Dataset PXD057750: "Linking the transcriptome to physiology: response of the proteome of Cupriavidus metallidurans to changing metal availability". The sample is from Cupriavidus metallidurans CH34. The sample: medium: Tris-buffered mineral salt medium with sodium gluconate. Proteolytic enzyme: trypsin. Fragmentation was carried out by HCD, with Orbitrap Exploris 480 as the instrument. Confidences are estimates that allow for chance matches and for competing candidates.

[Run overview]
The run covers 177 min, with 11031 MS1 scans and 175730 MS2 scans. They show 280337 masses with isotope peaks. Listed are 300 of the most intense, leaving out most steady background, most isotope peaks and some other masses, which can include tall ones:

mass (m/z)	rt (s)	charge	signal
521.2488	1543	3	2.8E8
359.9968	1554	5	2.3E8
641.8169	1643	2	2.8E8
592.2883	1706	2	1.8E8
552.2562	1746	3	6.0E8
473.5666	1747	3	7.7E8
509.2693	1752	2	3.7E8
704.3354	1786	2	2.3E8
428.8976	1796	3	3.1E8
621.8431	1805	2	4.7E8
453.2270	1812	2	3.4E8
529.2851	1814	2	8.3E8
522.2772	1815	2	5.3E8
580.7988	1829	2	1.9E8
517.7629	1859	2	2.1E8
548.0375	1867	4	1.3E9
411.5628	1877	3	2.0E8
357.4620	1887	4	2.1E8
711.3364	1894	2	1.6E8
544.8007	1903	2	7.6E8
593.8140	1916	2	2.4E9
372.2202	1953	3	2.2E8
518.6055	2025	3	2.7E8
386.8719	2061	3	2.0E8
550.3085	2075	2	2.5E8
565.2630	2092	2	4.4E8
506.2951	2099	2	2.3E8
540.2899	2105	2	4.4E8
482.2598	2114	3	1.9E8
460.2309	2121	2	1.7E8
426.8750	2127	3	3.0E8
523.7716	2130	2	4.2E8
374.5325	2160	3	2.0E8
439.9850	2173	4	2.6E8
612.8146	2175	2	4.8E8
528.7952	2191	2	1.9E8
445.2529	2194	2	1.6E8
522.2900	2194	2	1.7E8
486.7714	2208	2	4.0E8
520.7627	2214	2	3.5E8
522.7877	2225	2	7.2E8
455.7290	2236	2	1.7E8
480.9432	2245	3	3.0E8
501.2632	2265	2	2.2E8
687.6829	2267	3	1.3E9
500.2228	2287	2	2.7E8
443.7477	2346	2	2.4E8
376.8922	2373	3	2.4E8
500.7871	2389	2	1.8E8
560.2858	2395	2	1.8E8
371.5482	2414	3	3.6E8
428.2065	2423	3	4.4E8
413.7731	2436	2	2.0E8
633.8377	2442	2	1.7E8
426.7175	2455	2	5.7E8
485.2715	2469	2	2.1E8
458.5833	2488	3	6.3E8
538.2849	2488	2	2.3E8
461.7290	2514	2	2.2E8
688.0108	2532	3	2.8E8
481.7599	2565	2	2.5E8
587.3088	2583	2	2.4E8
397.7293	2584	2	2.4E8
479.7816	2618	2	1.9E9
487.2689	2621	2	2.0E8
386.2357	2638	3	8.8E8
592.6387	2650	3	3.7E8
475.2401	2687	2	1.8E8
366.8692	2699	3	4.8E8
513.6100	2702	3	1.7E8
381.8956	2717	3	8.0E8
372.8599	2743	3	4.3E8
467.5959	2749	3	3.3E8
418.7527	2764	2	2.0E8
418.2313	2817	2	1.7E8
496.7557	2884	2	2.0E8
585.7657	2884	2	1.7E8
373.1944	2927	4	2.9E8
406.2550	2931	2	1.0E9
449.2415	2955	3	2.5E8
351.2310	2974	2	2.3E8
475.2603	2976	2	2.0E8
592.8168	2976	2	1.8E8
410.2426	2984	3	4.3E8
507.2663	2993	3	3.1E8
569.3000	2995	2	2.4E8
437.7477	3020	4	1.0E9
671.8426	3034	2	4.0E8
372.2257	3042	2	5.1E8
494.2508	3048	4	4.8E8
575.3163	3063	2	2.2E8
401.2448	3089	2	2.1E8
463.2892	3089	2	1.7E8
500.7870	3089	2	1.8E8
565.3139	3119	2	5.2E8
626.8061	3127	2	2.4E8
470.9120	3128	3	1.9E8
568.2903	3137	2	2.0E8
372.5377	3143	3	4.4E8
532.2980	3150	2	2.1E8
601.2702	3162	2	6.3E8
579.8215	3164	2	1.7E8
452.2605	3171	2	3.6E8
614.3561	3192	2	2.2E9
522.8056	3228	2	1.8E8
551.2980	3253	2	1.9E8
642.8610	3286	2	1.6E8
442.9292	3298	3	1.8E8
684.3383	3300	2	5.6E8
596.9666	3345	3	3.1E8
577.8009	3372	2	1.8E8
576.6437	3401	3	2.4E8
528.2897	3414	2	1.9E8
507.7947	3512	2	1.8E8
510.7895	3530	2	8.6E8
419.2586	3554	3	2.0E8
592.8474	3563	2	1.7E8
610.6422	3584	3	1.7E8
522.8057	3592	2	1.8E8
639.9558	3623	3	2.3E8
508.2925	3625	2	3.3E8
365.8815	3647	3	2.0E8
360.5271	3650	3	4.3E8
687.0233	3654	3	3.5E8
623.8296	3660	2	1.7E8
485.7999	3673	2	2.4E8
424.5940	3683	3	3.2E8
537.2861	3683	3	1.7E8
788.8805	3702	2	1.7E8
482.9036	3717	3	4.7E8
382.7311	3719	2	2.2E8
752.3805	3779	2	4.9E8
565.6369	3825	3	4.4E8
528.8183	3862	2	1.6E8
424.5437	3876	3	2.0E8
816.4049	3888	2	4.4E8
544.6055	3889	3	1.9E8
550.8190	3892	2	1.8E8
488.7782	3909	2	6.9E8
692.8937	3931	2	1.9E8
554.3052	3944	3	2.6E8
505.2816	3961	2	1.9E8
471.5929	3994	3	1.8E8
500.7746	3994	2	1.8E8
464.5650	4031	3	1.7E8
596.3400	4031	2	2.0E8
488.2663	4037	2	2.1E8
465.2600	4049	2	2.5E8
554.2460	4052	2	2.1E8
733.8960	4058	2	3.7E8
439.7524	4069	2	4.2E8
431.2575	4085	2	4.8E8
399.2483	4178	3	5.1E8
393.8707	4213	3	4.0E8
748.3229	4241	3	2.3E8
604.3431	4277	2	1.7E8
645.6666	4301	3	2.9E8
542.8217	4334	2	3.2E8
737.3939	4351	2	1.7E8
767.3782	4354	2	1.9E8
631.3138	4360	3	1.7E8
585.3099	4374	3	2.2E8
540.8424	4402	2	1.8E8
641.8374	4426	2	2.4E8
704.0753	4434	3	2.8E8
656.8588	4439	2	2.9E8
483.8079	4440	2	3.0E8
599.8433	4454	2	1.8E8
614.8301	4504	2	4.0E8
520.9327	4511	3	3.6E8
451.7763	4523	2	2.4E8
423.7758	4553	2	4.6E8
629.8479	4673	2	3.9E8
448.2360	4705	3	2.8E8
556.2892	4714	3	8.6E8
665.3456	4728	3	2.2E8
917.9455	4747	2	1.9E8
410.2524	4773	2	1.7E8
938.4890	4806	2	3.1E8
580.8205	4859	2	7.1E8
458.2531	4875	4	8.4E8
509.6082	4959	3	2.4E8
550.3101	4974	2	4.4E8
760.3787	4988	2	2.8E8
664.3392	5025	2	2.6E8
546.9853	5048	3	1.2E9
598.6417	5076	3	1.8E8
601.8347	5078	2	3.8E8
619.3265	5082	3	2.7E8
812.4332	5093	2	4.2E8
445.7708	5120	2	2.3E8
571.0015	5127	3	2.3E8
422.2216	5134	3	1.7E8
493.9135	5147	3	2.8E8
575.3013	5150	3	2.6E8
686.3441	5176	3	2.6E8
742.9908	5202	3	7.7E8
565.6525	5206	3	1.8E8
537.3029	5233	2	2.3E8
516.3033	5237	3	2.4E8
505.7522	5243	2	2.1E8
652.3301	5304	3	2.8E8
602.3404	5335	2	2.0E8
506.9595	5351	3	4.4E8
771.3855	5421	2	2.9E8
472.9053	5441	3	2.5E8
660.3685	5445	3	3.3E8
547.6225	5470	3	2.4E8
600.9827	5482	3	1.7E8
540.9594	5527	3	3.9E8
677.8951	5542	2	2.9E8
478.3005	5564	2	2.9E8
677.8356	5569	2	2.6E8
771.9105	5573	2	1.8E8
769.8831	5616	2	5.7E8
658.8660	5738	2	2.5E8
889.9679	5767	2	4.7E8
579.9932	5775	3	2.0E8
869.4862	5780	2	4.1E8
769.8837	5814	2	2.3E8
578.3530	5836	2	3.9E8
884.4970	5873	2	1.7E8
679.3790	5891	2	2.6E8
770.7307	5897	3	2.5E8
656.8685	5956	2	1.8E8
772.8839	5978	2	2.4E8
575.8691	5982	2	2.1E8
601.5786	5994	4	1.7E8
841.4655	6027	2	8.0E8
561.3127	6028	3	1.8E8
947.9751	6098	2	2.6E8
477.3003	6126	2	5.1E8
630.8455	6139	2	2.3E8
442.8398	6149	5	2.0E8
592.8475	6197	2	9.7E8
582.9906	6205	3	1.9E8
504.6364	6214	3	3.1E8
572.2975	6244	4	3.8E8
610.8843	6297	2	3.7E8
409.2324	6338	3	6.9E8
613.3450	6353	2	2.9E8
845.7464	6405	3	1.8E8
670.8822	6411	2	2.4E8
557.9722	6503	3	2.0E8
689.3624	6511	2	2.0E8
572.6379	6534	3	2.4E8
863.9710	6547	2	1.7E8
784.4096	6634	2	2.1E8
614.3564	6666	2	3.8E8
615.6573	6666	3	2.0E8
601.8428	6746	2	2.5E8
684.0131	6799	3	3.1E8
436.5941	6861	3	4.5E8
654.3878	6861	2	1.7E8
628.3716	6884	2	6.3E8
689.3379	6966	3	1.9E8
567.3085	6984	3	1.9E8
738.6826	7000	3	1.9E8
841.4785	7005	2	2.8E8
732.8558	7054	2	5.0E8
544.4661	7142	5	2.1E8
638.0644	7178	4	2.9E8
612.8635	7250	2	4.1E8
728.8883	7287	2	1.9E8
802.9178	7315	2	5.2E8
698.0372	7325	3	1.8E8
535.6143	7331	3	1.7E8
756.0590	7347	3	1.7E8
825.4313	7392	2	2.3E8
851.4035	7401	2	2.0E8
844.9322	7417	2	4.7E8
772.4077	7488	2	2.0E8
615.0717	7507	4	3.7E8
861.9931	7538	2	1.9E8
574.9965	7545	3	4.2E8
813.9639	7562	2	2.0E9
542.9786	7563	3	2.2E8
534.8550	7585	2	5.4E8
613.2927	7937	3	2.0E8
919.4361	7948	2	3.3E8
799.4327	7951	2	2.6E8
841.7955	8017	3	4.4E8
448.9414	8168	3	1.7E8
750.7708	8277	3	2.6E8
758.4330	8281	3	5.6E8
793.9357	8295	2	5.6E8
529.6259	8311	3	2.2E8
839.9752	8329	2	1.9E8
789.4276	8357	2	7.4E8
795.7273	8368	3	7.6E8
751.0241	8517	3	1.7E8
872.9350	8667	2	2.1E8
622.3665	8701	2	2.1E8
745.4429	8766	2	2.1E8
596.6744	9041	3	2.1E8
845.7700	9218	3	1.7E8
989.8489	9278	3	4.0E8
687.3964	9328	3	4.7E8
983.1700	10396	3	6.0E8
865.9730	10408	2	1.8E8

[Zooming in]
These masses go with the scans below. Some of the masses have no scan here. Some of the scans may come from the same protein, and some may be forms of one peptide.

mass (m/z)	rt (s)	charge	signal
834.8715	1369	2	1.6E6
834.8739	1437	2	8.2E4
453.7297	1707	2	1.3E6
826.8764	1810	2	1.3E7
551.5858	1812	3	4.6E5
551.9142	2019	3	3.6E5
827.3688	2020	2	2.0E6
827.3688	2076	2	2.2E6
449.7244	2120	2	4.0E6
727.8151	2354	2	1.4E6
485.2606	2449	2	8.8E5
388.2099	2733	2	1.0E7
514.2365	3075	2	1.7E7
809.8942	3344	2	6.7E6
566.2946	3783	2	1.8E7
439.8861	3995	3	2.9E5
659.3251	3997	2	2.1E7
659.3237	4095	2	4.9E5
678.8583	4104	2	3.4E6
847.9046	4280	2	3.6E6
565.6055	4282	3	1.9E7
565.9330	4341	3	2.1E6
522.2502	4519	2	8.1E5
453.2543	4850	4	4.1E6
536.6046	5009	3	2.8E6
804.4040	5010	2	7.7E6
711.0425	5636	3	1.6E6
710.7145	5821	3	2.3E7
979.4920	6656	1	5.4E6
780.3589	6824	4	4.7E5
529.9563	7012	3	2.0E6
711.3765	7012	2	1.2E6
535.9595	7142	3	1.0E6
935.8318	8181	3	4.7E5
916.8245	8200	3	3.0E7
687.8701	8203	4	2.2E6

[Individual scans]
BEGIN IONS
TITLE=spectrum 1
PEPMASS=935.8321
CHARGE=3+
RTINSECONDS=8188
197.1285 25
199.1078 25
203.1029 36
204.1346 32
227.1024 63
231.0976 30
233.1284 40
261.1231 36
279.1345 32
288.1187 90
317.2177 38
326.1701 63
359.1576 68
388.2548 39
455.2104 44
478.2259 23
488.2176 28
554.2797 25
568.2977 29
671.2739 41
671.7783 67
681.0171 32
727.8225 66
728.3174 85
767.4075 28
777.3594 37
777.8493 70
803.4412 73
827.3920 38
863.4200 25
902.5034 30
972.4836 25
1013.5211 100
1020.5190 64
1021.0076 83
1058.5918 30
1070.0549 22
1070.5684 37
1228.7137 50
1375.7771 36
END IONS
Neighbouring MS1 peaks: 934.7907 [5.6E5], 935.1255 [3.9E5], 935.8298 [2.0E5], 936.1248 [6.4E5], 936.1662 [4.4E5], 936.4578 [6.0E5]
Peptide: VPEVEILPAC[Carbamidomethyl]QH[Carbamidomethyl]FGLGVVPYSPIAR (confidence 35%)
From: Aldo/keto oxidoreductase, NADP-binding (mocA, Q1LAP0), if the peptide is right
Fragment matches:
mz,ion
803.4412,y7
902.5034,y8
1058.5918,y10
1228.7137,y12
1375.7771,y13
1013.5211,y18^2
1070.0549,y19^2
197.1285,b2
326.1701,b3
554.2797,b5
455.2104,int. PEVE
568.2977,int. PEVEI

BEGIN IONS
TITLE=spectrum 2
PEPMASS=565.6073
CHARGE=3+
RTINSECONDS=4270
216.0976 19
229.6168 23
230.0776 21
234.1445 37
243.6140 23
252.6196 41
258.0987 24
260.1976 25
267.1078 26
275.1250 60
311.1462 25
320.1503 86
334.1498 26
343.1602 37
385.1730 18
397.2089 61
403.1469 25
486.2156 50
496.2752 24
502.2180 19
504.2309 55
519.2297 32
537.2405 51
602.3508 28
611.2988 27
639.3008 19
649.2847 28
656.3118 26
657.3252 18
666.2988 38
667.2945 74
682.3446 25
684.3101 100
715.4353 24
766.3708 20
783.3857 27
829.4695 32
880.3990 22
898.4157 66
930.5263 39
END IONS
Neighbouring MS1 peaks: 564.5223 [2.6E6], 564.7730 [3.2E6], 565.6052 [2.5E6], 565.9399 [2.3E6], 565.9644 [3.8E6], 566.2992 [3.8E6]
Peptide: EHGVNFIDTADVYSK (confidence 99%)
From: Aldo/keto oxidoreductase, NADP-binding (mocA, Q1LAP0)
Fragment matches:
mz,ion
234.1445,y2
397.2089,y3
496.2752,y4
611.2988,y5
682.3446,y6
783.3857,y7
898.4157,y8
267.1078,b2
537.2405,b5
684.3101,b6
880.3990,y8-H2O
519.2297,b5-H2O
666.2988,b6-H2O
334.1498,b6-NH3^2
656.3118,a6
403.1469,int. DTAD

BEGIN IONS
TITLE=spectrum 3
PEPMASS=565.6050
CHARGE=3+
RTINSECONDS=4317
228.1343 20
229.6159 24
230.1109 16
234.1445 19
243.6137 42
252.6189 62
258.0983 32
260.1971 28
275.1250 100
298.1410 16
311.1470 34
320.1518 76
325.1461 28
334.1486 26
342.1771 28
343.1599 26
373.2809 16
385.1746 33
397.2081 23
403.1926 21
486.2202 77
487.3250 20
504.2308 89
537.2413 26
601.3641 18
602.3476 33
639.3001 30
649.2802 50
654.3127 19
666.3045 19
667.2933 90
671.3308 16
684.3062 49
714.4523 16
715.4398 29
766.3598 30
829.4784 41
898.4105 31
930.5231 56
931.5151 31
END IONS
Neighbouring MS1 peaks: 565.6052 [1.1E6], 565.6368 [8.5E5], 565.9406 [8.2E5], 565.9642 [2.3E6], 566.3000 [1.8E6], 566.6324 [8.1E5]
The same precursor as scan 2. Shared peaks include scan 2's b5, b6, y2, y3 and y8.
Peptide: EHGVNFIDTADVYSK (confidence 90%)
From: Aldo/keto oxidoreductase, NADP-binding (mocA, Q1LAP0)
Fragment matches:
mz,ion
234.1445,y2
397.2081,y3
898.4105,y8
537.2413,b5
684.3062,b6
766.3598,y7-NH3
666.3045,b6-H2O
334.1486,b6-NH3^2
Apparently also in the isolation window: HHQTYVTNLNNLIK, 3+, precursor 565.64. Ions: y2 260.1971, b2 275.1250, y3 373.2809, y4 487.3250, b4 504.2308, y5 601.3641, b5 667.2933, y6 714.4523

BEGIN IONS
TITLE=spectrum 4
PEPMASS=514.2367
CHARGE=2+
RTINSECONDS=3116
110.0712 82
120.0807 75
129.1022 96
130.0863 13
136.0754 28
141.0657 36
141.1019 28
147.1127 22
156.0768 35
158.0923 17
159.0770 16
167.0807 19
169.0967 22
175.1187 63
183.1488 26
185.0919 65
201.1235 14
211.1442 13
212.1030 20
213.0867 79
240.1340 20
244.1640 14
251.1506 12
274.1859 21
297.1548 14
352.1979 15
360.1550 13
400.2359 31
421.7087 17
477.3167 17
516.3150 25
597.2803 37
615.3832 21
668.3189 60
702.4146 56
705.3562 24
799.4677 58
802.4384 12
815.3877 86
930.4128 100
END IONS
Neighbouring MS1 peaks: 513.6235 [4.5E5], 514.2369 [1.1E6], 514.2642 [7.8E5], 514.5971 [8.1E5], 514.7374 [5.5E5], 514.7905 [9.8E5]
Peptide: PDFAMQYR (confidence 99%)
From: Aldo/keto oxidoreductase, NADP-binding (mocA, Q1LAP0)
Fragment matches:
mz,ion
175.1187,y1
597.2803,y4
668.3189,y5
815.3877,y6
930.4128,y7
213.0867,b2
360.1550,b3
158.0923,y1-NH3
185.0919,a2
120.0807,Imm-F
136.0754,Imm-Y
Apparently also in the isolation window: GTAPSVLEVR, 2+, precursor 514.79. Ions: b2 159.0770, y2 274.1859, y4 516.3150, y5 615.3832, y6 702.4146, y7 799.4677

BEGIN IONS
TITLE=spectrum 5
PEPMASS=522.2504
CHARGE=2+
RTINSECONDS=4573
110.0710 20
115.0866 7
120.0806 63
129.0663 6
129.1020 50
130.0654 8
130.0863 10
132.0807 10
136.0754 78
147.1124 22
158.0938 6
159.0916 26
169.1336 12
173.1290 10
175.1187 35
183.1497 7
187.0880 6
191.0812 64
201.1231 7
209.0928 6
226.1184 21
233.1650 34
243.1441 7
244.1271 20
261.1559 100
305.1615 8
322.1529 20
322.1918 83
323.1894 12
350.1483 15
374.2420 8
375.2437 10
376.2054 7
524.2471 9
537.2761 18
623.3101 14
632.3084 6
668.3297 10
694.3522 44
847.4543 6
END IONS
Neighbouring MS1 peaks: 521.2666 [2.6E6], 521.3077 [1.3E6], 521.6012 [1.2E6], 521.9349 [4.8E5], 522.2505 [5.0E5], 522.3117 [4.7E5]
Peptide: YWAVSN[Deamidated]FR (confidence 99%)
From: Aldo/keto oxidoreductase, NADP-binding (mocA, Q1LAP0)
Fragment matches:
mz,ion
175.1187,y1
322.1918,y2
524.2471,y4
623.3101,y5
694.3522,y6
350.1483,b2
158.0938,y1-NH3
305.1615,y2-NH3
322.1529,a2
120.0806,Imm-F
136.0754,Imm-Y
159.0916,Imm-W

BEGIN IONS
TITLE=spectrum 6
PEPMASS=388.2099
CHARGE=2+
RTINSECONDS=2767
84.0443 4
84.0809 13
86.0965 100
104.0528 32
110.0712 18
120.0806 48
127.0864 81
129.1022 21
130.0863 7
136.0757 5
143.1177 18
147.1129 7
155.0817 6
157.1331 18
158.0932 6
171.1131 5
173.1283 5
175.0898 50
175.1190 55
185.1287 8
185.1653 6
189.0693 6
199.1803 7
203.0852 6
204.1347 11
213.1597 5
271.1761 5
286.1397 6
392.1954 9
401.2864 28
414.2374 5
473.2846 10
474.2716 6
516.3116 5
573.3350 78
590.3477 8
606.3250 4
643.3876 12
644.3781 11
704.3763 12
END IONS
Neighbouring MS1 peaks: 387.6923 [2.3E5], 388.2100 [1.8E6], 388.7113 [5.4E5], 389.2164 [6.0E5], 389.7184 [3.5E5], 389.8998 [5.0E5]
Peptide: AMGDLIR (confidence 99%)
From: Aldo/keto oxidoreductase, NADP-binding (mocA, Q1LAP0)
Fragment matches:
mz,ion
175.1190,y1
401.2864,y3
516.3116,y4
573.3350,y5
704.3763,y6
203.0852,b2
158.0932,y1-NH3
271.1761,y2-NH3
175.0898,a2
189.0693,int. MG
286.1397,int. GDL
86.0965,Imm-L/I
104.0528,Imm-M

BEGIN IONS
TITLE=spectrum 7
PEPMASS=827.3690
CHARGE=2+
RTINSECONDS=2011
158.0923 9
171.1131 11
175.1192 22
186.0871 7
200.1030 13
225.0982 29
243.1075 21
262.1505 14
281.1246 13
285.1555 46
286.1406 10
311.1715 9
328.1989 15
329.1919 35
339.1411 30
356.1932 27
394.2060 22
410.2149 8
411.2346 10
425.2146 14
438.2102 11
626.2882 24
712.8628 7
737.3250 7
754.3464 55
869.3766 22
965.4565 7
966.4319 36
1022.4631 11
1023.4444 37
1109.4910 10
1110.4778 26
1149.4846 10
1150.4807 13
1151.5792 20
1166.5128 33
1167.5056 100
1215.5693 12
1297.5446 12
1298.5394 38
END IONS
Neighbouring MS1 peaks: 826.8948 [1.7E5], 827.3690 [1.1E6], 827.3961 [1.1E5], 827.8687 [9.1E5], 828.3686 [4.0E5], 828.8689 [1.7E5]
Peptide: LGNAMGSGPN[Deamidated]QSNYSR (confidence 98%)
From: Aldo/keto oxidoreductase, NADP-binding (mocA, Q1LAP0)
Fragment matches:
mz,ion
175.1192,y1
262.1505,y2
425.2146,y3
626.2882,y5
754.3464,y6
869.3766,y7
966.4319,y8
1023.4444,y9
1110.4778,y10
1167.5056,y11
1298.5394,y12
171.1131,b2
285.1555,b3
356.1932,b4
158.0923,y1-NH3
737.3250,y6-NH3
1149.4846,y11-H2O
1150.4807,y11-NH3
328.1989,a4
186.0871,int. NA
243.1075,int. GNA

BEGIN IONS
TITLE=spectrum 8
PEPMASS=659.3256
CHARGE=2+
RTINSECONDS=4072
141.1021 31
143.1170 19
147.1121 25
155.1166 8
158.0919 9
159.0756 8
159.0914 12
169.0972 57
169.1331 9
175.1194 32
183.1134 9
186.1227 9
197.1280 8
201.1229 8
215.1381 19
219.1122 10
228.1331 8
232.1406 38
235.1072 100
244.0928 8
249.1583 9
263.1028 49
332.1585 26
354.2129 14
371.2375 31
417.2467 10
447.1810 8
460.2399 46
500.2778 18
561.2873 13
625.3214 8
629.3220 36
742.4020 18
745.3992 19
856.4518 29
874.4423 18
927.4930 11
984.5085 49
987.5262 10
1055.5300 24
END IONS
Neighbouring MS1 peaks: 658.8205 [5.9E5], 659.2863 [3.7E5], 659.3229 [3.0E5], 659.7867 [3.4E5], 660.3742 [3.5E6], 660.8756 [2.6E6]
Peptide: DFAGANLEEPVR (confidence 99%)
From: Aldo/keto oxidoreductase, NADP-binding (mocA, Q1LAP0)
Fragment matches:
mz,ion
175.1194,y1
371.2375,y3
500.2778,y4
629.3220,y5
742.4020,y6
856.4518,y7
927.4930,y8
984.5085,y9
1055.5300,y10
263.1028,b2
158.0919,y1-NH3
354.2129,y3-NH3
235.1072,a2
169.1331,int. PV-CO
197.1280,int. PV
219.1122,int. FA
228.1331,int. NL

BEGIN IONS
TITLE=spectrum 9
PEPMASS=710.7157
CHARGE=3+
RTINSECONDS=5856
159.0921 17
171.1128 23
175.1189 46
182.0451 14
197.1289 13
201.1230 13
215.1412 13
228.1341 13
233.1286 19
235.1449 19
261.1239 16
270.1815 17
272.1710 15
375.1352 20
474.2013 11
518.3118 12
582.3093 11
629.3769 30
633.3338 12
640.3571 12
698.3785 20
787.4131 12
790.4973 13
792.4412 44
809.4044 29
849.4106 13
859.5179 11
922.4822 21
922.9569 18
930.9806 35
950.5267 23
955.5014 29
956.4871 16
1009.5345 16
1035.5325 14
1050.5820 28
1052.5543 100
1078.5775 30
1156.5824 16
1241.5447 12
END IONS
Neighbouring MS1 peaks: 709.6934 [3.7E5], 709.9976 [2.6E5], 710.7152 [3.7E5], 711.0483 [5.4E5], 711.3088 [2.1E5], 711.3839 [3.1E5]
Peptide: LGVPRPVAC[Carbamidomethyl]QPYYNLLNR (confidence 99%)
From: Aldo/keto oxidoreductase, NADP-binding (mocA, Q1LAP0)
Fragment matches:
mz,ion
175.1189,y1
629.3769,y5
792.4412,y6
955.5014,y7
1052.5543,y8
930.9806,y15^2
171.1128,b2
270.1815,b3
790.4973,b8
950.5267,b9
1078.5775,b10
1035.5325,y8-NH3
197.1289,int. VP
228.1341,int. NL
233.1286,int. PY-CO
261.1239,int. PY

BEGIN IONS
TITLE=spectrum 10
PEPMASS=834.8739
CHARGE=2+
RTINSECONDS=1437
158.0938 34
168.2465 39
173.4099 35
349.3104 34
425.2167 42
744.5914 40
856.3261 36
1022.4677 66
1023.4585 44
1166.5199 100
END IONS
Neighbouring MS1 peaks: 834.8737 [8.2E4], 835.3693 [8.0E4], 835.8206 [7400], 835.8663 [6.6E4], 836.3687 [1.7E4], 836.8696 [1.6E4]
Peptide: LGNAM[Oxidation]GSGPNQSNYSR (confidence 60%)
From: Aldo/keto oxidoreductase, NADP-binding (mocA, Q1LAP0), if the peptide is right
Fragment matches:
mz,ion
425.2167,y3
1022.4677,y9
1166.5199,y11
158.0938,y1-NH3

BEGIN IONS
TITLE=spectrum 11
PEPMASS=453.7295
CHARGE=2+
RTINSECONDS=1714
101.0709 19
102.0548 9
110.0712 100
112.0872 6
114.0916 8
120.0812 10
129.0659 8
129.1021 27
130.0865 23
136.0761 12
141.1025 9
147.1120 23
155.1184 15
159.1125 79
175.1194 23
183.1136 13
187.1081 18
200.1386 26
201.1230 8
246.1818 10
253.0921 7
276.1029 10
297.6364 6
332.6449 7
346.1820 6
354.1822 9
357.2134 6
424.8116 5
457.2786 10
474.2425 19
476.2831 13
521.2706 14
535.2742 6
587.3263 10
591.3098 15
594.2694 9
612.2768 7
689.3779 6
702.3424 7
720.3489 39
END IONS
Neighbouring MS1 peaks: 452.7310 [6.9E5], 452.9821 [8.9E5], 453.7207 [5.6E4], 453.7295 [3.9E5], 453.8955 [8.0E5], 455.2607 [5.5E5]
Peptide: SVEDSLTR (confidence 85%)
From: Aldo/keto oxidoreductase, NADP-binding (mocA, Q1LAP0)
Fragment matches:
mz,ion
175.1194,y1
476.2831,y4
591.3098,y5
720.3489,y6
187.1081,b2
702.3424,y6-H2O
159.1125,a2
102.0548,Imm-E
112.0872,Imm-R-NH3

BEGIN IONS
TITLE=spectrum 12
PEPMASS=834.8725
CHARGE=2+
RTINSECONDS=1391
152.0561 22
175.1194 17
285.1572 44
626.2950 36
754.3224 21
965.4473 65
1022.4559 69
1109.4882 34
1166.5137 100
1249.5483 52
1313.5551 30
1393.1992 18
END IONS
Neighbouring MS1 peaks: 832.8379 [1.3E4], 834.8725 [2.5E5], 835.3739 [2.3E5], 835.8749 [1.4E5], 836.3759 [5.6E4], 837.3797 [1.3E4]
Relative to scan 7, the neutral mass is about 15.01 Da heavier. Recurring here: that scan's b3, y1 and y5. Shifted by that mass: that scan's y12 to 1313.5551.
Peptide: LGNAM[Oxidation]GSGPNQSNYSR (confidence 99%)
From: Aldo/keto oxidoreductase, NADP-binding (mocA, Q1LAP0)
Fragment matches:
mz,ion
175.1194,y1
626.2950,y5
965.4473,y8
1022.4559,y9
1109.4882,y10
1166.5137,y11
1313.5551,y12
285.1572,b3

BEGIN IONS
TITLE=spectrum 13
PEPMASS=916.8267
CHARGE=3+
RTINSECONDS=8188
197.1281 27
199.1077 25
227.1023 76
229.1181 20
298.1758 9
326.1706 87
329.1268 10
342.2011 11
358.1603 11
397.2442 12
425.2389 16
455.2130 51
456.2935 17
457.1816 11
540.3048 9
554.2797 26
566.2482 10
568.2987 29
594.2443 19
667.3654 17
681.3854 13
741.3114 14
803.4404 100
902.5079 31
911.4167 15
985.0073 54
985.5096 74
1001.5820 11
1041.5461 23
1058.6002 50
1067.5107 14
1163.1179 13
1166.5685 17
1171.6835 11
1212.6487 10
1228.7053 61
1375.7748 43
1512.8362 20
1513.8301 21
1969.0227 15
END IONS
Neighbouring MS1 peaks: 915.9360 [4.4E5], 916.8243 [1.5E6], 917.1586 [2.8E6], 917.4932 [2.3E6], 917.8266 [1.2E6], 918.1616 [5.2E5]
Peptide: VPEVEILPAC[Carbamidomethyl]QHFGLGVVPYSPIAR (confidence 99%)
From: Aldo/keto oxidoreductase, NADP-binding (mocA, Q1LAP0)
Fragment matches:
mz,ion
456.2935,y4
803.4404,y7
902.5079,y8
1001.5820,y9
1058.6002,y10
1171.6835,y11
1228.7053,y12
1375.7748,y13
1512.8362,y14
1969.0227,y18
985.0073,y18^2
1041.5461,y19^2
197.1281,b2
326.1706,b3
425.2389,b4
554.2797,b5
667.3654,b6
298.1758,a3
397.2442,a4
199.1077,int. PE-CO
227.1023,int. PE
229.1181,int. EV
329.1268,int. PAC[Carbamidomethyl]
342.2011,int. VEI
358.1603,int. EVE
455.2130,int. PEVE
568.2987,int. PEVEI
594.2443,int. PAC[Carbamidomethyl]QH
681.3854,int. PEVEIL
741.3114,int. PAC[Carbamidomethyl]QHF
985.5096,y18^2 M+1
1513.8301,y14 M+1

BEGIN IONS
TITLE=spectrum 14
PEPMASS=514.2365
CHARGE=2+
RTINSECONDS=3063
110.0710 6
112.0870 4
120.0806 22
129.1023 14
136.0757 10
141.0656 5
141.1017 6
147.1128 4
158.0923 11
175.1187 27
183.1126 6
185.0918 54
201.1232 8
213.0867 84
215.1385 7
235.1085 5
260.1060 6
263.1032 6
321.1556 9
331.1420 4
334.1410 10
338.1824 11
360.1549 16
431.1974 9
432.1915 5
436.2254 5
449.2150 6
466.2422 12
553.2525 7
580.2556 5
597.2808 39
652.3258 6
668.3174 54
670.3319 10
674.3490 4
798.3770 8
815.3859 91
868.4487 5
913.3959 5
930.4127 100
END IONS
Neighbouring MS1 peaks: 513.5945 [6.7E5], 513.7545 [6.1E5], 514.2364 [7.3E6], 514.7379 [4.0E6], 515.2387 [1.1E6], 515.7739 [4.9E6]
The same precursor as scan 4. Shared peaks include scan 4's b2, b3, y1, y4, y5, y6 and y7.
Peptide: PDFAMQYR (confidence 99%)
From: Aldo/keto oxidoreductase, NADP-binding (mocA, Q1LAP0)
Fragment matches:
mz,ion
175.1187,y1
338.1824,y2
466.2422,y3
597.2808,y4
668.3174,y5
815.3859,y6
930.4127,y7
213.0867,b2
360.1549,b3
158.0923,y1-NH3
321.1556,y2-NH3
449.2150,y3-NH3
580.2556,y4-NH3
185.0918,a2
235.1085,int. DF-CO
260.1060,int. MQ
263.1032,int. DF
331.1420,int. AMQ
334.1410,int. DFA
112.0870,Imm-R-NH3
120.0806,Imm-F
136.0757,Imm-Y

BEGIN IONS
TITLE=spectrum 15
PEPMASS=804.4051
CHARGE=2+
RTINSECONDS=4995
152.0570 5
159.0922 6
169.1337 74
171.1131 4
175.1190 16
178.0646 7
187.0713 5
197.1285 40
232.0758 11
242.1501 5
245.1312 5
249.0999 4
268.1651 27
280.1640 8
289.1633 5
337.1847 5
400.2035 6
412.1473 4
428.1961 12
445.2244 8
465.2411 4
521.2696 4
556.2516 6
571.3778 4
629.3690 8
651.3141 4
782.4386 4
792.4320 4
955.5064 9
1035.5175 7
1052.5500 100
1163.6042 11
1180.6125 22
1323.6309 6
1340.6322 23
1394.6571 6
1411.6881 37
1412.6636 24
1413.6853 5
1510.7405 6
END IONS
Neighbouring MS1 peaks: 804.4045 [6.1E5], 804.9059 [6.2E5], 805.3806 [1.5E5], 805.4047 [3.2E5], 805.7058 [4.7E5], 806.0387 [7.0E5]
Compared with scan 9, the neutral mass is about 522.33 Da lighter. Recurring here: scan 9's y1, y5, y6, y7 and y8. Moved by the same mass: that scan's b8 to 268.1651 (b3 here), b9 to 428.1961 (b4 here), b10 to 556.2516 (b5 here).
Peptide: PVAC[Carbamidomethyl]QPYYNLLNR (confidence 99%)
From: Aldo/keto oxidoreductase, NADP-binding (mocA, Q1LAP0)
Fragment matches:
mz,ion
175.1190,y1
289.1633,y2
629.3690,y5
792.4320,y6
955.5064,y7
1052.5500,y8
1180.6125,y9
1340.6322,y10
1411.6881,y11
1510.7405,y12
197.1285,b2
268.1651,b3
428.1961,b4
556.2516,b5
1035.5175,y8-NH3
1163.6042,y9-NH3
1323.6309,y10-NH3
1394.6571,y11-NH3
169.1337,a2
400.2035,a4
171.1131,int. VA
232.0758,int. AC[Carbamidomethyl]
651.3141,int. PYYNL

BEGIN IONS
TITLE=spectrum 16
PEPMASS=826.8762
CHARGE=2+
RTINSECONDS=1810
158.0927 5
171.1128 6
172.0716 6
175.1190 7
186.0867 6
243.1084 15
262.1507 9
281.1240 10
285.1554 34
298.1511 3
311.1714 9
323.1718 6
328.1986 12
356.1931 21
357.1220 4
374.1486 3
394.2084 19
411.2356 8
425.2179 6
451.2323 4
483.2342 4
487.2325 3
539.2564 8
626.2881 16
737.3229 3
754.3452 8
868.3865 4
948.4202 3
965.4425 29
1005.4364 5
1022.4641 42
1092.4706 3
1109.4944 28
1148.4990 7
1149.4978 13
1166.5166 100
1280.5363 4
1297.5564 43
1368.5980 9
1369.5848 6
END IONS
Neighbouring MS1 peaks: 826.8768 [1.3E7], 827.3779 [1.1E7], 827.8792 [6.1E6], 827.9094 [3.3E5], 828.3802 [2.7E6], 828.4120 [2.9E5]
Against scan 7, this peptide measures about 0.99 Da lighter. Shared peaks include that scan's b2, b3, b4, y1, y2, y3, y5 and y6. Shifted by that mass: that scan's y7 to 868.3865, y8 to 965.4425, y9 to 1022.4641, y10 to 1109.4944, y11 to 1166.5166.
Peptide: LGNAMGSGPNQSNYSR (confidence 99%)
From: Aldo/keto oxidoreductase, NADP-binding (mocA, Q1LAP0)
Fragment matches:
mz,ion
175.1190,y1
262.1507,y2
425.2179,y3
539.2564,y4
626.2881,y5
754.3452,y6
868.3865,y7
965.4425,y8
1022.4641,y9
1109.4944,y10
1166.5166,y11
1297.5564,y12
1368.5980,y13
171.1128,b2
285.1554,b3
356.1931,b4
487.2325,b5
158.0927,y1-NH3
737.3229,y6-NH3
948.4202,y8-NH3
1005.4364,y9-NH3
1092.4706,y10-NH3
1148.4990,y11-H2O
1149.4978,y11-NH3
1280.5363,y12-NH3
328.1986,a4
172.0716,int. GN
186.0867,int. NA
243.1084,int. NQ
374.1486,int. GNAM

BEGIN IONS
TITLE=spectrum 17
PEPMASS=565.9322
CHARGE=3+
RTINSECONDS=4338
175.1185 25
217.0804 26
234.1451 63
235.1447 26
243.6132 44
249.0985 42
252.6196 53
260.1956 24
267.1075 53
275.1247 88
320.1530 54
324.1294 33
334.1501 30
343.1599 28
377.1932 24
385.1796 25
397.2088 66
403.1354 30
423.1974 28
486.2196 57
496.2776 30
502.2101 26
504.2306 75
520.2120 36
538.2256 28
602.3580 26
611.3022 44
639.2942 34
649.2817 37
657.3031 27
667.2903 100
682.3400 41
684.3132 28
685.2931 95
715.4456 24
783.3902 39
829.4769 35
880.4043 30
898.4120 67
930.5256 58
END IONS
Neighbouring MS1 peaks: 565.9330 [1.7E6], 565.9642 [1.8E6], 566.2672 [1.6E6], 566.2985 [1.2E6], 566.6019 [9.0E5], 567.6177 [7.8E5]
Compared with scan 2, the neutral mass is about 0.97 Da heavier. Recurring here: scan 2's b2, y2, y3, y4, y5, y6, y7 and y8. Moved by the same mass: scan 2's b5 to 538.2256, b6 to 685.2931.
Peptide: EHGVN[Deamidated]FIDTADVYSK (confidence 99%)
From: Aldo/keto oxidoreductase, NADP-binding (mocA, Q1LAP0)
Fragment matches:
mz,ion
234.1451,y2
397.2088,y3
496.2776,y4
611.3022,y5
682.3400,y6
783.3902,y7
898.4120,y8
267.1075,b2
324.1294,b3
423.1974,b4
538.2256,b5
685.2931,b6
880.4043,y8-H2O
249.0985,b2-H2O
520.2120,b5-H2O
667.2903,b6-H2O
334.1501,b6-H2O^2
657.3031,a6
217.0804,int. DT

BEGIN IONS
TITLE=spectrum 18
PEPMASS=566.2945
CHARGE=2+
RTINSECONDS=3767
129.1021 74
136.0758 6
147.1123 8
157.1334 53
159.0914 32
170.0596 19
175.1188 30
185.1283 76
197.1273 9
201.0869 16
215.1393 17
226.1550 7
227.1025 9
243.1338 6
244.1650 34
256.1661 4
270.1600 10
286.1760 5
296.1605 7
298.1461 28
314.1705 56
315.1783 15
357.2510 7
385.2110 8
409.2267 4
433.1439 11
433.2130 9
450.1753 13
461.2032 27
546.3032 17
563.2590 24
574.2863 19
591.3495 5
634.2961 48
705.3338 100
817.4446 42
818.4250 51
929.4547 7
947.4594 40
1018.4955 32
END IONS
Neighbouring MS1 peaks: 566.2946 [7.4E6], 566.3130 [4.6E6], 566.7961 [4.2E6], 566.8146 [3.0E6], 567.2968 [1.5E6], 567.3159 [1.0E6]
Peptide: IAEIAALC[Carbamidomethyl]DR (confidence 99%)
From: Aldo/keto oxidoreductase, NADP-binding (mocA, Q1LAP0)
Fragment matches:
mz,ion
175.1188,y1
450.1753,y3
563.2590,y4
634.2961,y5
705.3338,y6
818.4250,y7
947.4594,y8
1018.4955,y9
185.1283,b2
314.1705,b3
929.4547,y8-H2O
296.1605,b3-H2O
157.1334,a2
286.1760,a3
201.0869,int. AE
215.1393,int. EI-CO
243.1338,int. EI
256.1661,int. IAA

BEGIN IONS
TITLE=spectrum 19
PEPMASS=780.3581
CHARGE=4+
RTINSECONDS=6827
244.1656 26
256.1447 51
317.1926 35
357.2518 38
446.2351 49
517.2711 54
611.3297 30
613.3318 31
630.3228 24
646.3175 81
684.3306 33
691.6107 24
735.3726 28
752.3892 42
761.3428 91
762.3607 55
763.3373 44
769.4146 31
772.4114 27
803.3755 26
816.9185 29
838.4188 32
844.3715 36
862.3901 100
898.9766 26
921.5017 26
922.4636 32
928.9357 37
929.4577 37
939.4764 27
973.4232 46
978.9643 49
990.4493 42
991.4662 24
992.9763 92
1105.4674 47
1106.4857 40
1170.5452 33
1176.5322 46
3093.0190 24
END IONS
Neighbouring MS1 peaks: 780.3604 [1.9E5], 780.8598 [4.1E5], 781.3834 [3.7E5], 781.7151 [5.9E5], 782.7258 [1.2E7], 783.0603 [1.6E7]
Peptide: LGASNLNVSTLC[Carbamidomethyl]LGTM[Oxidation]M[Oxidation]FADQTDEAEAAR (confidence 90%)
From: Aldo/keto oxidoreductase, NADP-binding (mocA, Q1LAP0)
Fragment matches:
mz,ion
317.1926,y3
446.2351,y4
517.2711,y5
646.3175,y6
761.3428,y7
862.3901,y8
990.4493,y9
1105.4674,y10
769.4146,b8
844.3715,y8-H2O
973.4232,y9-NH3
752.3892,b8-NH3
939.4764,b10-H2O

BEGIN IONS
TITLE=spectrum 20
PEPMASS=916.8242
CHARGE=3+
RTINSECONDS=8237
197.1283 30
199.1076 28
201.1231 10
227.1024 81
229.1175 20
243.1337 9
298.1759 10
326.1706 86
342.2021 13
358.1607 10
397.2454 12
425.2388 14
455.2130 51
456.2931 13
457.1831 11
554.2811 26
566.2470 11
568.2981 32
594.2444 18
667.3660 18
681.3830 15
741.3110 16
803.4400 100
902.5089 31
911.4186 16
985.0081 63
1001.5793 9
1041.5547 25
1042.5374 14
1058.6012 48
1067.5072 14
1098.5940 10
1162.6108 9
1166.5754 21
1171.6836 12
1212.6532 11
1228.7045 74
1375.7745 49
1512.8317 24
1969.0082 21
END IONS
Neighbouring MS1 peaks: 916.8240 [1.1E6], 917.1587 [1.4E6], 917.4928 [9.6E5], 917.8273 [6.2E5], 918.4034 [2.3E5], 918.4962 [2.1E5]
Same precursor as scan 13. The peaks in common include that scan's y10, y11, y12, y13, y14, y18, y18^2 and y19^2.
Peptide: VPEVEILPAC[Carbamidomethyl]QHFGLGVVPYSPIAR (confidence 99%)
From: Aldo/keto oxidoreductase, NADP-binding (mocA, Q1LAP0)
Fragment matches:
mz,ion
456.2931,y4
803.4400,y7
902.5089,y8
1001.5793,y9
1058.6012,y10
1171.6836,y11
1228.7045,y12
1375.7745,y13
1512.8317,y14
1969.0082,y18
985.0081,y18^2
1041.5547,y19^2
1162.6108,y21^2
197.1283,b2
326.1706,b3
425.2388,b4
554.2811,b5
667.3660,b6
298.1759,a3
397.2454,a4
199.1076,int. PE-CO
201.1231,int. EV-CO
227.1024,int. PE
229.1175,int. EV
243.1337,int. EI
342.2021,int. VEI
358.1607,int. EVE
455.2130,int. PEVE
457.1831,int. PAC[Carbamidomethyl]Q
568.2981,int. PEVEI
594.2444,int. PAC[Carbamidomethyl]QH
681.3830,int. PEVEIL
741.3110,int. PAC[Carbamidomethyl]QHF

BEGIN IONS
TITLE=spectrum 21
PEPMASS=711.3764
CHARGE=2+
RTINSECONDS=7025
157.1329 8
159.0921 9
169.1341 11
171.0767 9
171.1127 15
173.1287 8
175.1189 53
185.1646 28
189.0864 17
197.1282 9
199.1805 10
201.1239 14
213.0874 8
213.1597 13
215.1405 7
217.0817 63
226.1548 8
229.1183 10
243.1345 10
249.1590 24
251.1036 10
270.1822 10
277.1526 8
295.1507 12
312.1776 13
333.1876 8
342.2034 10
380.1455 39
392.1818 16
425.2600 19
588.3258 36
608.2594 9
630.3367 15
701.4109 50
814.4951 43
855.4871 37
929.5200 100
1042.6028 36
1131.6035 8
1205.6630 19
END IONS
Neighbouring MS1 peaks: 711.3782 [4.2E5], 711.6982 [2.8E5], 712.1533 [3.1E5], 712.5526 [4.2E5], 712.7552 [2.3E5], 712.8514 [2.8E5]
Peptide: TDYIDILYLHR (confidence 99%)
From: Aldo/keto oxidoreductase, NADP-binding (mocA, Q1LAP0)
Fragment matches:
mz,ion
175.1189,y1
312.1776,y2
425.2600,y3
588.3258,y4
701.4109,y5
814.4951,y6
929.5200,y7
1042.6028,y8
1205.6630,y9
217.0817,b2
380.1455,b3
608.2594,b5
295.1507,y2-NH3
189.0864,a2
201.1239,int. ID-CO
229.1183,int. ID
249.1590,int. YI-CO
277.1526,int. YI
342.2034,int. IDI
392.1818,int. DYI

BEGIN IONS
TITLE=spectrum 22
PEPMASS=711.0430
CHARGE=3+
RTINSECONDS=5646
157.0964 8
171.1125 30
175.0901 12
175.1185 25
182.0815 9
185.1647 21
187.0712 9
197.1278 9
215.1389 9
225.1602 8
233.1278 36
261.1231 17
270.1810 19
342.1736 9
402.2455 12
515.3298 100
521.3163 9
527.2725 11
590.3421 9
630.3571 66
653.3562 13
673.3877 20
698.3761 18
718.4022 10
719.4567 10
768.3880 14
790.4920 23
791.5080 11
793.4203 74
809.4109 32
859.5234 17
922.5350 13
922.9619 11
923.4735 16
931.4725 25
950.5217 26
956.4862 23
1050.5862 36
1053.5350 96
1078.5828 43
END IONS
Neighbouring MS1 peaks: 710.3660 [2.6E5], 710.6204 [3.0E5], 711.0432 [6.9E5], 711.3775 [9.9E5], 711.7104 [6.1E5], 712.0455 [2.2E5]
Against scan 9, the neutral mass is about 0.98 Da heavier. The peaks in common include scan 9's b2, b3, b8, b9, b10 and y1. Moved by the same mass, divided by the ion's charge: that scan's y5 to 630.3571, y6 to 793.4203, y7 to 956.4862, y8 to 1053.5350, y15^2 to 931.4725.
Peptide: LGVPRPVAC[Carbamidomethyl]QPYYN[Deamidated]LLNR (confidence 98%)
From: Aldo/keto oxidoreductase, NADP-binding (mocA, Q1LAP0)
Fragment matches:
mz,ion
175.1185,y1
402.2455,y3
515.3298,y4
630.3571,y5
793.4203,y6
956.4862,y7
1053.5350,y8
527.2725,y8^2
931.4725,y15^2
171.1125,b2
270.1810,b3
719.4567,b7
790.4920,b8
950.5217,b9
1078.5828,b10
922.9619,y15-NH3^2
922.5350,a9
1050.5862,a10
157.0964,int. GV
197.1278,int. VP
233.1278,int. PY-CO
261.1231,int. PY
521.3163,int. PRPVA

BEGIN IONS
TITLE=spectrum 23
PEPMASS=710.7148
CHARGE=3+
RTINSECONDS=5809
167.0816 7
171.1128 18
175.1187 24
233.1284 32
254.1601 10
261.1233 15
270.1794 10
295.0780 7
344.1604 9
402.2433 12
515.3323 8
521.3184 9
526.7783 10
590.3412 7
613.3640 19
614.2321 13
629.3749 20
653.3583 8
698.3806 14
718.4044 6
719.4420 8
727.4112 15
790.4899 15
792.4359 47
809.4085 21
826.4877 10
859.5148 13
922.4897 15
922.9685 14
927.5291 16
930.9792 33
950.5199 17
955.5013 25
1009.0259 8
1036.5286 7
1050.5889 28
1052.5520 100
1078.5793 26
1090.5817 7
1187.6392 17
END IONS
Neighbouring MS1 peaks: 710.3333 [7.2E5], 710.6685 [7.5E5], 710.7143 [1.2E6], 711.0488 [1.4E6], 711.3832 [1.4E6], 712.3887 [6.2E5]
Same precursor as scan 9. Recurring here: scan 9's b9, b10, y1, y5, y6, y7, y8 and y15^2.
Peptide: LGVPRPVAC[Carbamidomethyl]QPYYNLLNR (confidence 99%)
From: Aldo/keto oxidoreductase, NADP-binding (mocA, Q1LAP0)
Fragment matches:
mz,ion
175.1187,y1
402.2433,y3
515.3323,y4
629.3749,y5
792.4359,y6
955.5013,y7
1052.5520,y8
526.7783,y8^2
930.9792,y15^2
1009.0259,y17^2
171.1128,b2
270.1794,b3
790.4899,b8
950.5199,b9
1078.5793,b10
1050.5889,a10
233.1284,int. PY-CO
254.1601,int. PR
261.1233,int. PY
521.3184,int. PRPVA
Apparently also in the isolation window: M[Oxidation]M[Oxidation]FATPC[Carbamidomethyl]APYTVNPVLER, 3+, precursor 710.33. Ions: b2 295.0780, y5 613.3640, b5 614.2321, y6 727.4112, y8 927.5291, y9 1090.5817, y10 1187.6392

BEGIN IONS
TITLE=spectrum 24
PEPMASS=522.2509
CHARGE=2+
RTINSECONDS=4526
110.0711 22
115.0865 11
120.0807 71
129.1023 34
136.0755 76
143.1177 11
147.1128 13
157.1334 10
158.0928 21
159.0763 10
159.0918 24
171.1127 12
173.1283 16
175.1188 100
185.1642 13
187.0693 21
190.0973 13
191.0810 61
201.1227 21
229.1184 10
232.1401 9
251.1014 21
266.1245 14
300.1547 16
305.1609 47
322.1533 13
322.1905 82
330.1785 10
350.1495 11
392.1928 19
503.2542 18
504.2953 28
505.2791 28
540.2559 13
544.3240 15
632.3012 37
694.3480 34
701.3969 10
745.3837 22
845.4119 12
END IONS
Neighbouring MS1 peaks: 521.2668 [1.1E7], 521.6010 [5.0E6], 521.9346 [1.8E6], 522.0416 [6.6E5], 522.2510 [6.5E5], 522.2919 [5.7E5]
Peptide: unassigned

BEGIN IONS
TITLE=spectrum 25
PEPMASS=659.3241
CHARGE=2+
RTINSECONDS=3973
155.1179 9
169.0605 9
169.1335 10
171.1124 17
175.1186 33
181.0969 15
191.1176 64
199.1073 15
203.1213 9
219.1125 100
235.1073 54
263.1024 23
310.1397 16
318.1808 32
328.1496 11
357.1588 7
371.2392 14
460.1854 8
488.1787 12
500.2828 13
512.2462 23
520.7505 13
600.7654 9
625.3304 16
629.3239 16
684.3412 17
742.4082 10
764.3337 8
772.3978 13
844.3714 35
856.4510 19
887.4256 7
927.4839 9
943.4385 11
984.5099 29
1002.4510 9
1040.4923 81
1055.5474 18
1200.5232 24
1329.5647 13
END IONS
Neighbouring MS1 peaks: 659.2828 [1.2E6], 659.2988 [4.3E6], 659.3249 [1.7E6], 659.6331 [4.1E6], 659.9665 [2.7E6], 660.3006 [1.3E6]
The same precursor as scan 8, but 2 min earlier. Recurring here: scan 8's y3, y4, y5, y6, y7, y8, y9 and y10.
Peptide: DFAGANLEEPVR (confidence 99%)
From: Aldo/keto oxidoreductase, NADP-binding (mocA, Q1LAP0)
Fragment matches:
mz,ion
175.1186,y1
371.2392,y3
500.2828,y4
629.3239,y5
742.4082,y6
856.4510,y7
927.4839,y8
984.5099,y9
1055.5474,y10
263.1024,b2
235.1073,a2
Apparently also in the isolation window: AFVMPTEC[Carbamidomethyl]PVC[Carbamidomethyl]GSHVER, 3+, precursor 659.30. Ions: b2 219.1125, b3 318.1808, y6 684.3412, y7 844.3714, y8 943.4385, y9 1040.4923, y10 1200.5232, y11 1329.5647

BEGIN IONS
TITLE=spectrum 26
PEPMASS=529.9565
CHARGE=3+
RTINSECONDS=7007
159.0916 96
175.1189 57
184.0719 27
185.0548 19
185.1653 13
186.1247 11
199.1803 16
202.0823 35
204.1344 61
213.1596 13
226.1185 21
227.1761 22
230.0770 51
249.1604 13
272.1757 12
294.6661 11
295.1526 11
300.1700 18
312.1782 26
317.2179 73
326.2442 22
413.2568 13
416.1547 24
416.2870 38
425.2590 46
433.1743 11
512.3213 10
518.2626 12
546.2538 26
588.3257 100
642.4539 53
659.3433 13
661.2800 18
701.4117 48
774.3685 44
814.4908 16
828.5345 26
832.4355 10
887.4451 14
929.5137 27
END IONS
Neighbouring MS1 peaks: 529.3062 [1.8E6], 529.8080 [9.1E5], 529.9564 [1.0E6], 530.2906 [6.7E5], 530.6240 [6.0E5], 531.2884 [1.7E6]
Relative to scan 21, this peptide measures about 166.11 Da heavier. The two peak together, so the shorter may have broken off the longer in the ion source. The peaks in common include that scan's y1, y2, y3, y4, y5, y6 and y7. Shifted by that mass: scan 21's b3 to 546.2538 (b5 here), b5 to 774.3685 (b7 here).
Peptide: LAT[Dehydrated]DYIDILYLHR (confidence 55%) or LATD[Dehydrated]YIDILYLHR (confidence 35%)
Too few site-determining ions to place the modification firmly.
From: Aldo/keto oxidoreductase, NADP-binding (mocA, Q1LAP0)
Fragment matches (best match):
mz,ion
175.1189,y1
312.1782,y2
425.2590,y3
588.3257,y4
294.6661,y4^2
701.4117,y5
814.4908,y6
929.5137,y7
546.2538,b5
659.3433,b6
774.3685,b7
887.4451,b8
295.1526,y2-NH3
518.2626,a5
433.1743,int. AT[Dehydrated]DY

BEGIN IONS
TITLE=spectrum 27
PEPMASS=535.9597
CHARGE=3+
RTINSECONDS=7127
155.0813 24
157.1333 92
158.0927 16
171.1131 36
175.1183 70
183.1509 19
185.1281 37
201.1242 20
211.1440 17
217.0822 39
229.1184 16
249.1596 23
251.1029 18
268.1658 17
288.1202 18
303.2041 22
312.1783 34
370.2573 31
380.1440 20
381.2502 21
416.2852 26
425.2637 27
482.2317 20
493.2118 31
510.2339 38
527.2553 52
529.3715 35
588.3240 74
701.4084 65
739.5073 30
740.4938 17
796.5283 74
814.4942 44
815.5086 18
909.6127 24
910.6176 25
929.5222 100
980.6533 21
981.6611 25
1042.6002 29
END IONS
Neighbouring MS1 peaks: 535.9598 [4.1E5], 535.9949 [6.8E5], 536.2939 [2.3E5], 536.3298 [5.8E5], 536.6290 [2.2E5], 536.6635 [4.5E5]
Compared with scan 21, this peptide measures about 184.12 Da heavier. The peaks in common include that scan's y1, y2, y3, y4, y5, y6, y7 and y8.
Peptide: LATDYIDILYLHR (confidence 99%)
From: Aldo/keto oxidoreductase, NADP-binding (mocA, Q1LAP0)
Fragment matches:
mz,ion
175.1183,y1
312.1783,y2
425.2637,y3
588.3240,y4
701.4084,y5
814.4942,y6
929.5222,y7
1042.6002,y8
185.1281,b2
158.0927,y1-NH3
268.1658,b3-H2O
157.1333,a2
201.1242,int. ID-CO
217.0822,int. TD
229.1184,int. ID
288.1202,int. ATD
380.1440,int. TDY

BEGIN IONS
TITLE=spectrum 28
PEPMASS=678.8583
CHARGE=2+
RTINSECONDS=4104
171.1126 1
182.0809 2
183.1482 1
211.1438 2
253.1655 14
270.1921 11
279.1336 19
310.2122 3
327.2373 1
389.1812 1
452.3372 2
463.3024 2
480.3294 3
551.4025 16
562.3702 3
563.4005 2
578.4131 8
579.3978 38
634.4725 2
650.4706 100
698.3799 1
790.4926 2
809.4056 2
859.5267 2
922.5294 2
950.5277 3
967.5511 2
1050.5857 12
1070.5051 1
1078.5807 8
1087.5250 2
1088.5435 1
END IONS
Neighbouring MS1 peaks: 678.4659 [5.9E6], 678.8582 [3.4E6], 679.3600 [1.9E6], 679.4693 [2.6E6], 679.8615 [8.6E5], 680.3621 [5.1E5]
Compared with scan 23, the neutral mass is about 773.42 Da lighter. The peaks in common include that scan's b2, b8, b9 and b10. Shifted by that mass: that scan's y7 to 182.0809 (y1 here), y8 to 279.1336 (y2 here).
Peptide: LGVPRPVAC[Carbamidomethyl]QPY (confidence 90%)
From: Aldo/keto oxidoreductase, NADP-binding (mocA, Q1LAP0)
Fragment matches:
mz,ion
182.0809,y1
279.1336,y2
1087.5250,y9
171.1126,b2
790.4926,b8
950.5277,b9
1078.5807,b10
389.1812,y3-H2O
1070.5051,y9-NH3
922.5294,a9
1050.5857,a10

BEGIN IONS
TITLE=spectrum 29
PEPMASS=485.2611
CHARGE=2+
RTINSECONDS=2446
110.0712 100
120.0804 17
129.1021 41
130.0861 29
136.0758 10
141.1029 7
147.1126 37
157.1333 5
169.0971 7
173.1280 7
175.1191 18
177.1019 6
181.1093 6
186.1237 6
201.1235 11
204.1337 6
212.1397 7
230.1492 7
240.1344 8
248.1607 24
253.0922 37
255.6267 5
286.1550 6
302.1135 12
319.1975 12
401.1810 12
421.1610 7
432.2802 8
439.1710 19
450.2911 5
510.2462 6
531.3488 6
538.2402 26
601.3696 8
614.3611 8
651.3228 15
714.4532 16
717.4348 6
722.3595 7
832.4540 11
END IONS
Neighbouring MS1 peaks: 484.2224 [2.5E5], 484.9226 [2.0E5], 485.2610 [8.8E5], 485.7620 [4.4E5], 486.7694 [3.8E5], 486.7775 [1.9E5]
Peptide: HDWVLATK (confidence 99%)
From: Aldo/keto oxidoreductase, NADP-binding (mocA, Q1LAP0)
Fragment matches:
mz,ion
147.1126,y1
248.1607,y2
319.1975,y3
432.2802,y4
531.3488,y5
717.4348,y6
832.4540,y7
253.0922,b2
439.1710,b3
538.2402,b4
651.3228,b5
722.3595,b6
129.1021,y1-H2O
130.0861,y1-NH3
230.1492,y2-H2O
421.1610,b3-H2O
510.2462,a4
286.1550,int. WV
302.1135,int. DW
401.1810,int. DWV
110.0712,Imm-H

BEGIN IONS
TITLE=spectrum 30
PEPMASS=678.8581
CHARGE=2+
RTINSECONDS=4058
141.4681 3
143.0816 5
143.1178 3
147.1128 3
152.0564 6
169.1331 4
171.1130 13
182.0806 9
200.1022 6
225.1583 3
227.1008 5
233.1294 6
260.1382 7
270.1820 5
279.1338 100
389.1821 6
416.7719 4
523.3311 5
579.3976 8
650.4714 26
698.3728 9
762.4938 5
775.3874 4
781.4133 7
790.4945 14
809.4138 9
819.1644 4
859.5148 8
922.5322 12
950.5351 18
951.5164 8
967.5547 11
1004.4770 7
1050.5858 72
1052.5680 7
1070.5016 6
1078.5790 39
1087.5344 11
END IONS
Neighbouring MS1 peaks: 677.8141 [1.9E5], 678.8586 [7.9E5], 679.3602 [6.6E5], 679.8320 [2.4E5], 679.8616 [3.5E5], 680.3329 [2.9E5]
The same precursor as scan 28. Shared peaks include scan 28's b2, b8, b9, b10, y1, y2 and y9.
Peptide: LGVPRPVAC[Carbamidomethyl]QPY (confidence 99%)
From: Aldo/keto oxidoreductase, NADP-binding (mocA, Q1LAP0)
Fragment matches:
mz,ion
182.0806,y1
279.1338,y2
1087.5344,y9
171.1130,b2
270.1820,b3
523.3311,b5
790.4945,b8
950.5351,b9
1078.5790,b10
389.1821,y3-H2O
1070.5016,y9-NH3
143.1178,a2
762.4938,a8
922.5322,a9
1050.5858,a10

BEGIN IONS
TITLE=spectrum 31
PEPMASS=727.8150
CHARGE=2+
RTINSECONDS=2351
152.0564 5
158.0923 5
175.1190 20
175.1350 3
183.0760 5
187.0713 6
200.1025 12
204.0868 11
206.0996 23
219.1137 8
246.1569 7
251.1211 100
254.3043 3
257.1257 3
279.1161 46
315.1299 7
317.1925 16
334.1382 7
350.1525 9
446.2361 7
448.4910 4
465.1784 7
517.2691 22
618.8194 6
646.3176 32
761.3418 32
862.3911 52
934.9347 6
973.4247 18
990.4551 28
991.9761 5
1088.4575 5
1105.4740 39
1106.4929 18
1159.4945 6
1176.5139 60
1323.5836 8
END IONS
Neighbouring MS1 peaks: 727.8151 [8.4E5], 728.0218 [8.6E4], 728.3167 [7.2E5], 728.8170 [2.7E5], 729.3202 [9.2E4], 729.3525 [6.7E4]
Relative to scan 19, the neutral mass is about 1663.79 Da lighter. Recurring here: that scan's y3, y4, y5, y6, y7, y8, y9 and y10.
Peptide: MFADQTDEAEAAR (confidence 99%)
From: Aldo/keto oxidoreductase, NADP-binding (mocA, Q1LAP0)
Fragment matches:
mz,ion
175.1190,y1
246.1569,y2
317.1925,y3
446.2361,y4
517.2691,y5
646.3176,y6
761.3418,y7
862.3911,y8
990.4551,y9
1105.4740,y10
1176.5139,y11
1323.5836,y12
279.1161,b2
350.1525,b3
465.1784,b4
158.0923,y1-NH3
973.4247,y9-NH3
1088.4575,y10-NH3
1159.4945,y11-NH3
251.1211,a2
187.0713,int. AD
219.1137,int. FA
315.1299,int. ADQ
334.1382,int. FAD

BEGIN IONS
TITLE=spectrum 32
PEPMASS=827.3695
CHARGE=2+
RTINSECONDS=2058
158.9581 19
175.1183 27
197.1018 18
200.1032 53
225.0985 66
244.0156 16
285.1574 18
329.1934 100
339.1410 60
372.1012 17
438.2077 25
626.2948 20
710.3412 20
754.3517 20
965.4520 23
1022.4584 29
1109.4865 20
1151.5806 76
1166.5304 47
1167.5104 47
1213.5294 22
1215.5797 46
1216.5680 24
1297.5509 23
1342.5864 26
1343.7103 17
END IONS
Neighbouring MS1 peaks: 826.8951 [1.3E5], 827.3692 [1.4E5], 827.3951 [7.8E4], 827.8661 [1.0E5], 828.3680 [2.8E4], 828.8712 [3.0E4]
Same precursor as scan 7. A modification may sit on another residue here, which would move the fragments between the two sites. The peaks in common include that scan's y1, y5 and y6.
Peptide: LGN[Deamidated]AMGSGPNQSNYSR (confidence 70%) or LGNAMGSGPNQSNYSR at M+1 (confidence 20%)
The extra dalton could be deamidation or an isotope peak.
From: Aldo/keto oxidoreductase, NADP-binding (mocA, Q1LAP0)
Fragment matches (best match):
mz,ion
175.1183,y1
626.2948,y5
754.3517,y6
965.4520,y8
1022.4584,y9
1109.4865,y10
1166.5304,y11
1297.5509,y12

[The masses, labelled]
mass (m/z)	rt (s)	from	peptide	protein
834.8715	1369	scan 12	LGNAM[Oxidation]GSGPNQSNYSR	mocA
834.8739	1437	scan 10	LGNAM[Oxidation]GSGPNQSNYSR (uncertain)	mocA, if the peptide is right
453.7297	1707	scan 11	SVEDSLTR	mocA
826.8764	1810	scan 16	LGNAMGSGPNQSNYSR	mocA
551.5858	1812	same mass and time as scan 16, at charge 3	LGNAMGSGPNQSNYSR	mocA
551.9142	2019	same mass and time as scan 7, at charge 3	LGNAMGSGPN[Deamidated]QSNYSR	mocA
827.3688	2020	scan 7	LGNAMGSGPN[Deamidated]QSNYSR	mocA
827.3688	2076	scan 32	LGN[Deamidated]AMGSGPNQSNYSR (uncertain)	mocA
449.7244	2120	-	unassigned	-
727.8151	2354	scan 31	MFADQTDEAEAAR	mocA
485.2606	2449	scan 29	HDWVLATK	mocA
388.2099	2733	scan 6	AMGDLIR	mocA
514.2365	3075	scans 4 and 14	PDFAMQYR	mocA
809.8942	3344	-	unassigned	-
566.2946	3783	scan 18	IAEIAALC[Carbamidomethyl]DR	mocA
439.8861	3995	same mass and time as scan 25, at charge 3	DFAGANLEEPVR	mocA
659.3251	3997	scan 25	DFAGANLEEPVR	mocA
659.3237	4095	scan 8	DFAGANLEEPVR	mocA
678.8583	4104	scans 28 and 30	LGVPRPVAC[Carbamidomethyl]QPY	mocA
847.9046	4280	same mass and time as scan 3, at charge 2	EHGVNFIDTADVYSK	mocA
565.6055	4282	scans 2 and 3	EHGVNFIDTADVYSK	mocA
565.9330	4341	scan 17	EHGVN[Deamidated]FIDTADVYSK	mocA
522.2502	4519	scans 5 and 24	YWAVSN[Deamidated]FR	mocA
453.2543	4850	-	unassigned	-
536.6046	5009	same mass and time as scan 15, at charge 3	PVAC[Carbamidomethyl]QPYYNLLNR	mocA
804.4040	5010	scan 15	PVAC[Carbamidomethyl]QPYYNLLNR	mocA
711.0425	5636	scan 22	LGVPRPVAC[Carbamidomethyl]QPYYN[Deamidated]LLNR	mocA
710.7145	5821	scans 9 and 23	LGVPRPVAC[Carbamidomethyl]QPYYNLLNR	mocA
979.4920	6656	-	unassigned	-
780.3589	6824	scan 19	LGASNLNVSTLC[Carbamidomethyl]LGTM[Oxidation]M[Oxidation]FADQTDEAEAAR	mocA
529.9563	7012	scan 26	LAT[Dehydrated]DYIDILYLHR (site uncertain)	mocA
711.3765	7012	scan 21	TDYIDILYLHR	mocA
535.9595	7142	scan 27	LATDYIDILYLHR	mocA
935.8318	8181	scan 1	VPEVEILPAC[Carbamidomethyl]QH[Carbamidomethyl]FGLGVVPYSPIAR (only a guess)	mocA, if the peptide is right
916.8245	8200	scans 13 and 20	VPEVEILPAC[Carbamidomethyl]QHFGLGVVPYSPIAR	mocA
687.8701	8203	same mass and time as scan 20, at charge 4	VPEVEILPAC[Carbamidomethyl]QHFGLGVVPYSPIAR	mocA

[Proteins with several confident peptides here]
- Scans 2, 3, 4, 5, 6, 7, 8, 9, 11, 12, 13, 14, 15, 16, 17, 18, 19, 20, 21, 22, 23, 25, 26, 27, 28, 29, 30, 31 and 32: 17 peptides of Aldo/keto oxidoreductase, NADP-binding (mocA, Q1LAP0). These scans cover residues 2-9, 11-39, 46-60, 76-99, 105-144, 150-157 and 161-213 of its 341 residues. Scans 1 and 10 may belong here too.